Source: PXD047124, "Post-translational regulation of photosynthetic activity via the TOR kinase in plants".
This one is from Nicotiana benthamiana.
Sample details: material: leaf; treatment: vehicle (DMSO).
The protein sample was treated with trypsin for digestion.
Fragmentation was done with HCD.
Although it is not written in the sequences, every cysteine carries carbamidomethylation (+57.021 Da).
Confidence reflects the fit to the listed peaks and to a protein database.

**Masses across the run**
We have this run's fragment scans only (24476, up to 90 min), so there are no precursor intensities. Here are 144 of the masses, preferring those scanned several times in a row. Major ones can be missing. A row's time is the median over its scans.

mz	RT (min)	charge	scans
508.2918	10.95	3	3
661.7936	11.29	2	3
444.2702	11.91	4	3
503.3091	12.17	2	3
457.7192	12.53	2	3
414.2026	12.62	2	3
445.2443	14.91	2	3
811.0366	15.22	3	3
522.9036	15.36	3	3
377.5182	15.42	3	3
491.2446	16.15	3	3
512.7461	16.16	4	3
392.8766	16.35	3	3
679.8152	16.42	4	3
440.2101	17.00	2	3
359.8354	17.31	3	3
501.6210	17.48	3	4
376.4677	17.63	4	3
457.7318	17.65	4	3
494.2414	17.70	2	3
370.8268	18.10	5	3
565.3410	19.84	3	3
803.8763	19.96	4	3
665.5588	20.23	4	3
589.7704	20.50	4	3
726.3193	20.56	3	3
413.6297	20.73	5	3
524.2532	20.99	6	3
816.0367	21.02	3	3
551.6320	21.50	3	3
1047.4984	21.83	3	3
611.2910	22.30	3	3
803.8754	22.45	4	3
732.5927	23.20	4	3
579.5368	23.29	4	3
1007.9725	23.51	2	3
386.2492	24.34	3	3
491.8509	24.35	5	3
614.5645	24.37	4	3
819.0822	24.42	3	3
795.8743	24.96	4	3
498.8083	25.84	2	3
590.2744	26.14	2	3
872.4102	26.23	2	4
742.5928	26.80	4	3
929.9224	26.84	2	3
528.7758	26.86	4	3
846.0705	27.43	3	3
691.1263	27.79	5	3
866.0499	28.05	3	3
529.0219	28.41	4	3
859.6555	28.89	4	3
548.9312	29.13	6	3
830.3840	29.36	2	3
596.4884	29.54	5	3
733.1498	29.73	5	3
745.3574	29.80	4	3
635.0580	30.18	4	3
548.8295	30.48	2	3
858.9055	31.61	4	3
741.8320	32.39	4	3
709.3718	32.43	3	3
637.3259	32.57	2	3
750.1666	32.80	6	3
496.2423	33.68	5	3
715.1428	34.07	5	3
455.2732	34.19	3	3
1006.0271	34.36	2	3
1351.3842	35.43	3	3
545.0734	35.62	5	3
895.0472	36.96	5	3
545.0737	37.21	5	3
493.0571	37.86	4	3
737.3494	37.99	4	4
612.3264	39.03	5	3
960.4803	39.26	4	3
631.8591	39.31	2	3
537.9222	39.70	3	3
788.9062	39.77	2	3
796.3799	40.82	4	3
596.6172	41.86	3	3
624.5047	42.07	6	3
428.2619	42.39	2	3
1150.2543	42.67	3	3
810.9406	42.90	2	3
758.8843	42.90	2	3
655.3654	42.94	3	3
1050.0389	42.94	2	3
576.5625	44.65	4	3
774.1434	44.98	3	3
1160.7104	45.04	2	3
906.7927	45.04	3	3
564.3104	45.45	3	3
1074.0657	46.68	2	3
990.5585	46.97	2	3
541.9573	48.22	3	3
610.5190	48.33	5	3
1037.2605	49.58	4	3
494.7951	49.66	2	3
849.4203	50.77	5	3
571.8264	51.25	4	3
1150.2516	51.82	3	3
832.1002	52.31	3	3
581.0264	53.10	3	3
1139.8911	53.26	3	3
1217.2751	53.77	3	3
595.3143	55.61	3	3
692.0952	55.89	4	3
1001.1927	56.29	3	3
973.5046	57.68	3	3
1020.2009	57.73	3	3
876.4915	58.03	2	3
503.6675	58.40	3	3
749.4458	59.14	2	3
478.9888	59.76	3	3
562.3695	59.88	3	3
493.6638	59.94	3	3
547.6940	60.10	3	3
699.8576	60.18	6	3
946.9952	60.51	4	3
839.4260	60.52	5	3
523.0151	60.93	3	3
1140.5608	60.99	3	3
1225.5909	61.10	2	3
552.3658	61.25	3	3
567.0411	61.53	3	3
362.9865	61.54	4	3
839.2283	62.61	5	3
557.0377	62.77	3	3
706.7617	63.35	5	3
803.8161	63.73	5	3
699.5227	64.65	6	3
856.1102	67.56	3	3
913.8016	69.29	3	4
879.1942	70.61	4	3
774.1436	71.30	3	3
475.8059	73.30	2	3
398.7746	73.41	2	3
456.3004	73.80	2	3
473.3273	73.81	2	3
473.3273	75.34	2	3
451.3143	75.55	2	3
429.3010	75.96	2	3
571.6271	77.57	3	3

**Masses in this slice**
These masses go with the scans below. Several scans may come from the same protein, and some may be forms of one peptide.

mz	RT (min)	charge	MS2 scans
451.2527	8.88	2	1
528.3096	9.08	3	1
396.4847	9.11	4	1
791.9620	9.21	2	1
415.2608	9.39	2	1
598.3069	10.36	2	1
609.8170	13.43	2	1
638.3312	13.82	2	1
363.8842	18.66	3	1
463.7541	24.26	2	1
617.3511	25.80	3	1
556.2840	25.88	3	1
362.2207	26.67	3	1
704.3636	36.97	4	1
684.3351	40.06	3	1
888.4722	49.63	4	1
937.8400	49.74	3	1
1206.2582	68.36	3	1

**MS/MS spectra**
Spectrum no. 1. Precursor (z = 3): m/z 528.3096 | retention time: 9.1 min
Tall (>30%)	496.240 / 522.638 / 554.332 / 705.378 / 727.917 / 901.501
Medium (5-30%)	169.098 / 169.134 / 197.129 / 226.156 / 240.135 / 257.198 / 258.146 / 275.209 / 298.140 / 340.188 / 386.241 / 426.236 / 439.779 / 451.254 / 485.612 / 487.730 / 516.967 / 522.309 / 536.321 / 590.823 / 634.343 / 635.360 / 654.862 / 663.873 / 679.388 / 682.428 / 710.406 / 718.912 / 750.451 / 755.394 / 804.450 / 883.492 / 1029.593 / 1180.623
Top hit: KPAEKKPVATEEKK (prob. 99%)
Source protein: Histone H2B (LOC104245889, A0A1U7Y9V8, Nicotiana sylvestris)
Peak labels:
y13²⁺	727.917
y8	901.501
y6	705.378
precursor-NH3³⁺	522.638
b5	554.332
y8²⁺	451.254
y2	275.209
b12²⁺	654.862
b13²⁺	718.912
y13³⁺	485.612
internal-PAE	298.140
b4	426.236
y12²⁺	679.388
b6	682.428
internal-PV-CO	169.134
y5	634.343
precursor-H2O³⁺	522.309
y7	804.450
y2-H2O	257.198
y4-H2O²⁺	258.146
y9	1029.593
internal-PA	169.098
b2	226.156
internal-PV	197.129
y3-H2O	386.241
y8-H2O	883.492
b8²⁺	439.779
b5-H2O	536.321
y11-NH3²⁺	635.360

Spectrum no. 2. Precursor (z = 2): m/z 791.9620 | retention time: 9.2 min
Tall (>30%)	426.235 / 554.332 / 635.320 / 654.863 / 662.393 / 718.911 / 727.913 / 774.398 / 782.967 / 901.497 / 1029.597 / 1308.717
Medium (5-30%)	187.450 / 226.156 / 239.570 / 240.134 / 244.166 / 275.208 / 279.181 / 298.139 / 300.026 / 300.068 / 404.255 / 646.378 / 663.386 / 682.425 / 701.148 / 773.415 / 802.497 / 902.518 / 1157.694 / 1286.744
Same neutral mass as scan 1, in a different charge state and at about the same time. Shared peaks include that scan's b5, b6, b12²⁺, b13²⁺, y2, y8, y9 and y13²⁺.
Top hit: KPAEKKPVATEEKK (prob. 99%)
Source protein: Histone H2B (LOC104245889, A0A1U7Y9V8, Nicotiana sylvestris)
Peak labels:
precursor-H2O²⁺	782.967
y13²⁺	727.913
b13²⁺	718.911
y8	901.497
b5	554.332
b12	1308.717
b12²⁺	654.863
y9	1029.597
b4	426.235
y2	275.208
b6	682.425
b3-H2O	279.181
y11	1286.744
y10	1157.694
y3	404.255
b2	226.156
internal-PAE	298.139

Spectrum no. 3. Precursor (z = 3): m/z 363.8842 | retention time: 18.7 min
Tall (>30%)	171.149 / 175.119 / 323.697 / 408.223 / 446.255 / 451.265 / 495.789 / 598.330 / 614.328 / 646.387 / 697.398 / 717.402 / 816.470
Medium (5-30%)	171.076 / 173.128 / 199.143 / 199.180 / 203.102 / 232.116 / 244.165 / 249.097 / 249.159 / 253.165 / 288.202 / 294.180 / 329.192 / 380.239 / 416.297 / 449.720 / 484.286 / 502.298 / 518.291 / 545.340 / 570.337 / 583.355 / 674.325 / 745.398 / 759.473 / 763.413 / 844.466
Top hit: VVLRVDGGFK (prob. 90%)
Source protein: Ferredoxin-dependent glutamate synthase, chloroplastic (LOC107781744, A0AC58SPQ6, Nicotiana tabacum)
Peak labels:
y8²⁺	446.255
y9²⁺	495.789
a2	171.149
y4	408.223
internal-LRVD	484.286
y2	294.180
b2	199.143

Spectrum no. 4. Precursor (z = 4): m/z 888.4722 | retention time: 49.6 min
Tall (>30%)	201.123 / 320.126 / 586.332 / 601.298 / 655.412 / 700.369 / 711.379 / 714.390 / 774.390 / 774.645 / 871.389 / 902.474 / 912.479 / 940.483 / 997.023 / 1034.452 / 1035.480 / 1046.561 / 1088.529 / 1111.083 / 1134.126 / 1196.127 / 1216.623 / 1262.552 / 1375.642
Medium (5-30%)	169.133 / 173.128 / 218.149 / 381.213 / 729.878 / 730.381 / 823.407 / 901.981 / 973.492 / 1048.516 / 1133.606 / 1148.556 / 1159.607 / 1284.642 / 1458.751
Top hit: KVISNIFNNEGLEVLGWRPVPVDSSVVGYYAK picked at isotope +1 (prob. 90%)
Source protein: Ferredoxin-dependent glutamate synthase, chloroplastic (LOC107781744, A0AC58SPQ6, Nicotiana tabacum)
Peak labels:
y17²⁺	940.483
y18²⁺	997.023
y5	601.298
y19²⁺	1046.561
y20²⁺	1111.083
y6	700.369
b11	1216.623
y22²⁺	1196.127
y2-NH3	201.123
b6	655.412
y10	1088.529
b20²⁺	1133.606
y3	381.213
y12	1284.642
y9	973.492
b13²⁺ isotope	730.381
y2	218.149
b13²⁺	729.878
b10	1159.607
b13	1458.751

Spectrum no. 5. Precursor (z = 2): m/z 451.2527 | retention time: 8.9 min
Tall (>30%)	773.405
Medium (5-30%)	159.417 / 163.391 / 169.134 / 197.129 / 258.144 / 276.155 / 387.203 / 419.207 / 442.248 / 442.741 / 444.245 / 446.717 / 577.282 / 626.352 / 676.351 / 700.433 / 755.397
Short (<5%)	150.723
Top hit: KPVATEEK (prob. 99%)
Source protein: Histone H2B (LOC104245889, A0A1U7Y9V8, Nicotiana sylvestris)
Peak labels:
y7	773.405
y6	676.351
y5	577.282
precursor-NH3²⁺	442.741
y7²⁺	387.203
y2	276.155
internal-PV-CO	169.134
b6	626.352
b7	755.397
y2-H2O	258.144
internal-PV	197.129
precursor-H2O²⁺	442.248

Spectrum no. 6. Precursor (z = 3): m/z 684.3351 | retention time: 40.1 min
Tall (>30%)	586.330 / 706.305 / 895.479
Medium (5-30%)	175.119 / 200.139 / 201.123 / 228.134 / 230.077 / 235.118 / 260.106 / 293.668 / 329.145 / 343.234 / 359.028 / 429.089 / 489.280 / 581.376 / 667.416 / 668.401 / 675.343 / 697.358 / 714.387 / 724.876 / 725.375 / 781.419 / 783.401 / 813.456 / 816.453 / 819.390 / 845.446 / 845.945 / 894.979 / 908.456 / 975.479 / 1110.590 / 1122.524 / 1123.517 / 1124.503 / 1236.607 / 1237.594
Top hit: DNVVYVASEVGVLPMDESK (prob. 90%)
Source protein: Ferredoxin-dependent glutamate synthase, chloroplastic (LOC107781744, A0AC58SPQ6, Nicotiana tabacum)
Peak labels:
y6	706.305
b2	230.077
y9	975.479
y7	819.390
b3	329.145

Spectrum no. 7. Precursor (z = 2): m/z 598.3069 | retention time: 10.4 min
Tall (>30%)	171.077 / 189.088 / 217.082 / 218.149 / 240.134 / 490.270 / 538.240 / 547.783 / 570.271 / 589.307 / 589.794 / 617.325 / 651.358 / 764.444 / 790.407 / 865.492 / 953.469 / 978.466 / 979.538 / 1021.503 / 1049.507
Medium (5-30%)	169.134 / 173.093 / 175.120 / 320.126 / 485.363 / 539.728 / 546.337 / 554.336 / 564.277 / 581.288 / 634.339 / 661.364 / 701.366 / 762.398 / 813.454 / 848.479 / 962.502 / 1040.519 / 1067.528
Top hit: TDNTIRYNAK (prob. 99%)
Source protein: 60S ribosomal protein L39-3 (LOC104244315, A0A1U7Y1K3, Nicotiana sylvestris)
Peak labels:
y8²⁺	490.270
y8	979.538
b8	978.466
b2	217.082
b9	1049.507
a9	1021.503
y6	764.444
precursor-NH3²⁺	589.794
y2	218.149
y7	865.492
y9²⁺	547.783
y5	651.358
a2	189.088
precursor-H2O²⁺	589.307
y8-NH3	962.502
b6	701.366
y5-NH3	634.339

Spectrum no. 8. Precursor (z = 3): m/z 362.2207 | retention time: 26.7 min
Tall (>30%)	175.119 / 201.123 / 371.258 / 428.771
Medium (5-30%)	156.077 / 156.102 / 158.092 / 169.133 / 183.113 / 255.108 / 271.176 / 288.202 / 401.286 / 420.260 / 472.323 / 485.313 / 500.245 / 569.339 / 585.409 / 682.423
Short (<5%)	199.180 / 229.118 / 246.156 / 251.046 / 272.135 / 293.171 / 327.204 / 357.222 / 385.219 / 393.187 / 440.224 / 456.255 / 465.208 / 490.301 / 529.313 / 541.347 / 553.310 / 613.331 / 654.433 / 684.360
Top hit: DLDRLALIR (prob. 99%)
Source protein: 28 kDa heat- and acid-stable phosphoprotein-like (LOC104239934, A0A1U7XTN3, Nicotiana sylvestris)
Peak labels:
y7²⁺	428.771
a2	201.123
y6²⁺	371.258
y1	175.119
y3	401.286
y4	472.323
y2	288.202
y8²⁺	485.313
b4	500.245
y5	585.409
y2-NH3	271.176
y1-NH3	158.092
y7-NH3²⁺	420.260
internal-DR	272.135
internal-DRLA	456.255
b5	613.331
b6	684.360
internal-LDR	385.219
b2	229.118

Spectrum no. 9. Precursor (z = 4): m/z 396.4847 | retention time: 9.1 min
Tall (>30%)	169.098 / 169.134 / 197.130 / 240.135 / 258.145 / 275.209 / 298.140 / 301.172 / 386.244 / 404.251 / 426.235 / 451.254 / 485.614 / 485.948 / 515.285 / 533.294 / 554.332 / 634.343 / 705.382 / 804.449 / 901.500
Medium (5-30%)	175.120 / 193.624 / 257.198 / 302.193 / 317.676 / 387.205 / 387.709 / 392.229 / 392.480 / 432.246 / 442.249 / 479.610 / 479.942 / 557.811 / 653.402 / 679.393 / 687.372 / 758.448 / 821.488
Same neutral mass as scan 2, in a different charge state and at about the same time. Recurring here: that scan's b4, b5, y2, y3 and y8.
Top hit: KPAEKKPVATEEKK (prob. 99%)
Source protein: Histone H2B (LOC104245889, A0A1U7Y9V8, Nicotiana sylvestris)
Peak labels:
y6	705.382
y13³⁺ isotope	485.948
y13³⁺	485.614
internal-PV-CO	169.134
y5	634.343
y2	275.209
b5	554.332
internal-PAE	298.140
y8	901.500
y8²⁺	451.254
b4	426.235
y4	533.294
y7	804.449
y4-H2O²⁺	258.145
y3	404.251
y3-H2O	386.244
internal-PV	197.130
internal-PA	169.098
y8³⁺	301.172
y4-H2O	515.285
y2-H2O	257.198
y12²⁺	679.393
b13³⁺ isotope	479.942
y8-H2O²⁺	442.249
y6-H2O	687.372
b13³⁺	479.610
y3-H2O²⁺	193.624
precursor-NH3⁴⁺	392.229
y5²⁺	317.676
precursor-NH3⁴⁺ isotope	392.480

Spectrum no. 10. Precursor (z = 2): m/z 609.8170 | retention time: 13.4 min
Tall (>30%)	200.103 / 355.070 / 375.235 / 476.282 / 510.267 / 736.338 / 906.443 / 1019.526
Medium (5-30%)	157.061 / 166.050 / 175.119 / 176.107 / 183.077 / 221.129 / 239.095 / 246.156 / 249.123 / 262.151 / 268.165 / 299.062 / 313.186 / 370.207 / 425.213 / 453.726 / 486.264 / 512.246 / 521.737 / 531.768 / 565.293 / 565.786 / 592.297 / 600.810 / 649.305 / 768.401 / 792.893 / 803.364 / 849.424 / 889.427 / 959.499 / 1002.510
Top hit: AQLGLSHSYSR (prob. 99%)
Source protein: Nucleolar protein 56-like (LOC107763939, A0AC58TBR4, Nicotiana tabacum)
Peak labels:
y8	906.443
y9	1019.526
b2	200.103
y6	736.338
y9²⁺	510.267
y5	649.305
b2-NH3	183.077
y4	512.246
y1	175.119
y10-NH3²⁺	565.786
y7	849.424
y8²⁺	453.726
precursor-H2O²⁺	600.810
y2	262.151
y3	425.213
y10-H2O²⁺	565.293
b3	313.186
b4	370.207

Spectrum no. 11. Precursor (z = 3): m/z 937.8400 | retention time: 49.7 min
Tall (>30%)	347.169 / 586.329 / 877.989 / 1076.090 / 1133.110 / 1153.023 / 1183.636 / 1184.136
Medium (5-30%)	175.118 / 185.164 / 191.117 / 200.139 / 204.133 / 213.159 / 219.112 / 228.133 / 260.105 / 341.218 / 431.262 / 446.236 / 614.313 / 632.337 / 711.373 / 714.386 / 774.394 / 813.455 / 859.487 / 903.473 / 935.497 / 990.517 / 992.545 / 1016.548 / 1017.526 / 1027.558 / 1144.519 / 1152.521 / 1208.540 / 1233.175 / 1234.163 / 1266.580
Top hit: FAQVTNPAIDPLREGLVMSLEVNLGK (prob. 90%)
Source protein: Ferredoxin-dependent glutamate synthase, chloroplastic (LOC107781744, A0AC58SPQ6, Nicotiana tabacum)
Peak labels:
y22²⁺ isotope	1184.136
y20²⁺	1076.090
y22²⁺	1183.636
b3	347.169
y16²⁺	877.989
y21²⁺	1133.110
internal-QV	228.133
y8	859.487
y23²⁺	1233.175
internal-QV-CO	200.139
y9	990.517
y17²⁺	935.497
internal-LV	213.159
a2	191.117
b4	446.236
internal-LV-CO	185.164
b2	219.112
y2	204.133
y4	431.262
y19²⁺	1027.558

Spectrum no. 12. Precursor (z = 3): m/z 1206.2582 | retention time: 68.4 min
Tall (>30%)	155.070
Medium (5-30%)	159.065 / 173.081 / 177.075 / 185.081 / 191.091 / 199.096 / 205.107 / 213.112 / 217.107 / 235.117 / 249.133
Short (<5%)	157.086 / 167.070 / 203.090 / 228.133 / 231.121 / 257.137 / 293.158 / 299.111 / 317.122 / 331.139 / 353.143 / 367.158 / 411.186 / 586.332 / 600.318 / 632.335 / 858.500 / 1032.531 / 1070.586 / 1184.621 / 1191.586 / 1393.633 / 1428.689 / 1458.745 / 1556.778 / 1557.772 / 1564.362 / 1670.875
Top hit: none found

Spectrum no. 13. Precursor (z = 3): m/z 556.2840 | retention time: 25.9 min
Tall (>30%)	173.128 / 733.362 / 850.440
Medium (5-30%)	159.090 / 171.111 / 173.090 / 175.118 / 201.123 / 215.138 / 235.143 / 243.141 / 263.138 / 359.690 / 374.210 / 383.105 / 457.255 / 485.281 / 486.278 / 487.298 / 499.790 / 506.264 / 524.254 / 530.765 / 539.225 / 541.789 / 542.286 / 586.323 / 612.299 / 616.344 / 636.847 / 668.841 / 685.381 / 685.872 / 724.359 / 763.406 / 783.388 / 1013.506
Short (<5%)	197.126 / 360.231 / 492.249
Top hit: TVEIYNIDRAVCGR picked at isotope +1 (prob. 90%)
Source protein: Ferredoxin-dependent glutamate synthase, chloroplastic (LOC107781744, A0AC58SPQ6, Nicotiana tabacum)
Peak labels:
y12²⁺	733.362
a2	173.128
y11²⁺	668.841
y10²⁺	612.299
b2	201.123
y1	175.118
y6²⁺	359.690
y12-H2O²⁺	724.359
y9²⁺	530.765
internal-AV	171.111

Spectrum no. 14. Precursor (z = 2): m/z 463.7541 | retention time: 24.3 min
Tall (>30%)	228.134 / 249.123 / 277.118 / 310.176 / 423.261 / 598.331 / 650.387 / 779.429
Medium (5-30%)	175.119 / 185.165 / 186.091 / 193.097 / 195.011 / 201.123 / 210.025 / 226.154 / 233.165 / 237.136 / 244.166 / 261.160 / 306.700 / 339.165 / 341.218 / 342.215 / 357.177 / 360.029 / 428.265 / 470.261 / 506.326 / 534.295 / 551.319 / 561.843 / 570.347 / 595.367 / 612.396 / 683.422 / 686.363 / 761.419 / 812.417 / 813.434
Top hit: FEVQLYK (prob. 99%)
Source protein: non-specific serine/threonine protein kinase (LOC104220174, A0A1U7VSF4, Nicotiana sylvestris)
Peak labels:
a2	249.123
y5	650.387
y6	779.429
b2	277.118
y2	310.176
internal-VQ	228.134
y3	423.261
internal-VQL	341.218
y4	551.319
y4-NH3	534.295
internal-EVQ-H2O	339.165
internal-EVQ	357.177
y6-H2O	761.419
internal-EVQL	470.261

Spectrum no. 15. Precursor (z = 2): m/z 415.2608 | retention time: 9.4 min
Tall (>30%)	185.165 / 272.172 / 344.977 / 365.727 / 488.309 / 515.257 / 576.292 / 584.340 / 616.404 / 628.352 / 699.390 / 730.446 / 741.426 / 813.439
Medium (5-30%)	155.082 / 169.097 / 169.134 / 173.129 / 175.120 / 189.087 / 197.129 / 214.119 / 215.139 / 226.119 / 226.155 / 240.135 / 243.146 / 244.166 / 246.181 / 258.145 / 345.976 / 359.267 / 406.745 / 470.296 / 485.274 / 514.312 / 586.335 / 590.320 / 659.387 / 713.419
Top hit: VNKEIVK (prob. 99%)
Source protein: Ferredoxin-dependent glutamate synthase, chloroplastic (LOC107781744, A0AC58SPQ6, Nicotiana tabacum)
Peak labels:
y6	730.446
y5	616.404
y6²⁺	365.727
b5	584.340
y4	488.309
y2	246.181
y4-H2O	470.296
internal-NKEI	485.274
precursor-NH3²⁺	406.745
y6-NH3	713.419
y3	359.267
b2	214.119

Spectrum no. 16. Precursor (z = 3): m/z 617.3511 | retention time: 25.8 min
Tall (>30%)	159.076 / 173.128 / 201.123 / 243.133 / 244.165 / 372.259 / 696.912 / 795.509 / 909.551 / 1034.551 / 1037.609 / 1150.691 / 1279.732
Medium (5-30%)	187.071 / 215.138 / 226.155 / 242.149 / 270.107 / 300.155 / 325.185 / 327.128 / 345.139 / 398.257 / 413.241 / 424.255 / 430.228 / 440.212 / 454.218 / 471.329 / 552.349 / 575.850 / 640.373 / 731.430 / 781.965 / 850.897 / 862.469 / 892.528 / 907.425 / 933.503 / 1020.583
Top hit: GTEGIIEIQNPNLVKPK (prob. 99%)
Source protein: 28 kDa heat- and acid-stable phosphoprotein-like (LOC104239934, A0A1U7XTN3, Nicotiana sylvestris)
Peak labels:
y7	795.509
y2	244.165
y8	909.551
internal-IE	243.133
y3	372.259
b2	159.076
y9	1037.609
y12²⁺	696.912
y11	1279.732
y10	1150.691
internal-IE-CO	215.138
y9-NH3	1020.583
b3-H2O	270.107
b5-H2O	440.212
y11²⁺	640.373
internal-EG	187.071
y10²⁺	575.850
internal-EGI	300.155
internal-EGII	413.241
y14²⁺	781.965
internal-PNLV	424.255
y7²⁺	398.257
b4	345.139
b4-H2O	327.128
internal-PNL	325.185
y2-H2O	226.155
y4	471.329
internal-IQ	242.149
y8-NH3	892.528
internal-PNLVK	552.349

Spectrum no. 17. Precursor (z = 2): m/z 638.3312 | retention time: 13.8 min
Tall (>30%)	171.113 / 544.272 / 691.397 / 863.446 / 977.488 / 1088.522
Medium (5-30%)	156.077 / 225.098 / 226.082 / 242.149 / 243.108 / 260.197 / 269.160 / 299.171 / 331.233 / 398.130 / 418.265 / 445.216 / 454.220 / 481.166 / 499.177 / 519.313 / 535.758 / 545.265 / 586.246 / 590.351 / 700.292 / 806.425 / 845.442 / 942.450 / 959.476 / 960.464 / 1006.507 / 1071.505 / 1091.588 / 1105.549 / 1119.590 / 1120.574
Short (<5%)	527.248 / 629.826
Top hit: GLQNGDTATSAIK (prob. 99%)
Source protein: Ferredoxin-dependent glutamate synthase, chloroplastic (LOC107781744, A0AC58SPQ6, Nicotiana tabacum)
Peak labels:
y10	977.488
y9	863.446
y11-H2O²⁺	544.272
y7	691.397
b2	171.113
y11-NH3	1088.522
y5	519.313
y6	590.351
y8	806.425
y10-NH3	960.464
y4	418.265
b3	299.171
y2	260.197
y3	331.233
internal-QN	243.108
y11	1105.549
y9-H2O	845.442
y10-H2O	959.476
internal-LQ	242.149

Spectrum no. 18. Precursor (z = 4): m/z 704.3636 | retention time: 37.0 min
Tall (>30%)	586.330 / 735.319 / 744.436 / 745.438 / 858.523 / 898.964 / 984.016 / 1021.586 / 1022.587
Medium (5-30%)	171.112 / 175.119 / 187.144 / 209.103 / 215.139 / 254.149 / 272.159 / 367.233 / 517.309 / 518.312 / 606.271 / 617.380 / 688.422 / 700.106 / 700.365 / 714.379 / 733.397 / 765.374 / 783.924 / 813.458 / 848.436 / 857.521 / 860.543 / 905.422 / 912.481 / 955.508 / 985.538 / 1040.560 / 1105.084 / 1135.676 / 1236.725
Top hit: HAGGPWELGLTETHQTLIENGLRER (prob. 90%)
Source protein: Ferredoxin-dependent glutamate synthase, chloroplastic (LOC107781744, A0AC58SPQ6, Nicotiana tabacum)
Peak labels:
y17²⁺	984.016
y15²⁺	898.964
b7	735.319
y18²⁺	1040.560
y14²⁺	848.436
internal-GLT	272.159
internal-GLT-H2O	254.149
b2	209.103
b9	905.422
y1	175.119
y12²⁺	733.397
y13²⁺	783.924
b6	606.271
y16²⁺	955.508
precursor-NH3⁴⁺	700.106
y19²⁺	1105.084

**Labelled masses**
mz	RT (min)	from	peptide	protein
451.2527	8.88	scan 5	KPVATEEK	Histone H2B (A0A1U7Y9V8)
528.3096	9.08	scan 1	KPAEKKPVATEEKK	Histone H2B (A0A1U7Y9V8)
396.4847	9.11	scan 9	KPAEKKPVATEEKK	Histone H2B (A0A1U7Y9V8)
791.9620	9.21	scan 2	KPAEKKPVATEEKK	Histone H2B (A0A1U7Y9V8)
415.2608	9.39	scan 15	VNKEIVK	Ferredoxin-dependent glutamate synthase, chloroplastic (A0AC58SPQ6)
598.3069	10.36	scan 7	TDNTIRYNAK	60S ribosomal protein L39-3 (A0A1U7Y1K3)
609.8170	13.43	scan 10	AQLGLSHSYSR	Nucleolar protein 56-like (A0AC58TBR4)
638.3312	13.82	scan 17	GLQNGDTATSAIK	Ferredoxin-dependent glutamate synthase, chloroplastic (A0AC58SPQ6)
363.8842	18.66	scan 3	VVLRVDGGFK	Ferredoxin-dependent glutamate synthase, chloroplastic (A0AC58SPQ6)
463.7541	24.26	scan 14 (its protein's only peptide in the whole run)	FEVQLYK	non-specific serine/threonine protein kinase (A0A1U7VSF4) (rests on one peptide)
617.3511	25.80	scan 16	GTEGIIEIQNPNLVKPK	28 kDa heat- and acid-stable phosphoprotein-like (A0A1U7XTN3)
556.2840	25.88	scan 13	TVEIYNIDRAVCGR picked at isotope +1	Ferredoxin-dependent glutamate synthase, chloroplastic (A0AC58SPQ6)
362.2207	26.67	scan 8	DLDRLALIR	28 kDa heat- and acid-stable phosphoprotein-like (A0A1U7XTN3)
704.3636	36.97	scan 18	HAGGPWELGLTETHQTLIENGLRER	Ferredoxin-dependent glutamate synthase, chloroplastic (A0AC58SPQ6)
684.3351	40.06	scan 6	DNVVYVASEVGVLPMDESK	Ferredoxin-dependent glutamate synthase, chloroplastic (A0AC58SPQ6)
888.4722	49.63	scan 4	KVISNIFNNEGLEVLGWRPVPVDSSVVGYYAK picked at isotope +1	Ferredoxin-dependent glutamate synthase, chloroplastic (A0AC58SPQ6)
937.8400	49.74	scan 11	FAQVTNPAIDPLREGLVMSLEVNLGK	Ferredoxin-dependent glutamate synthase, chloroplastic (A0AC58SPQ6)
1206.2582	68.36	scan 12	unassigned	-

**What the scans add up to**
- Scans 1, 2, 5 and 9: 2 peptides of Histone H2B (LOC104245889, A0A1U7Y9V8, Nicotiana sylvestris). These scans cover residues 8-21 of its 148 residues.
- Scans 3, 4, 6, 11, 13, 15, 17 and 18: 8 peptides of Ferredoxin-dependent glutamate synthase, chloroplastic (LOC107781744, A0AC58SPQ6, Nicotiana tabacum). These scans cover residues 194-225, 467-485, 606-631, 1029-1041, 1173-1207, 1368-1381 and 1540-1546 of its 1625 residues.
- Scans 8 and 16: 2 peptides of 28 kDa heat- and acid-stable phosphoprotein-like (LOC104239934, A0A1U7XTN3, Nicotiana sylvestris). These scans cover residues 66-82 and 129-137 of its 163 residues.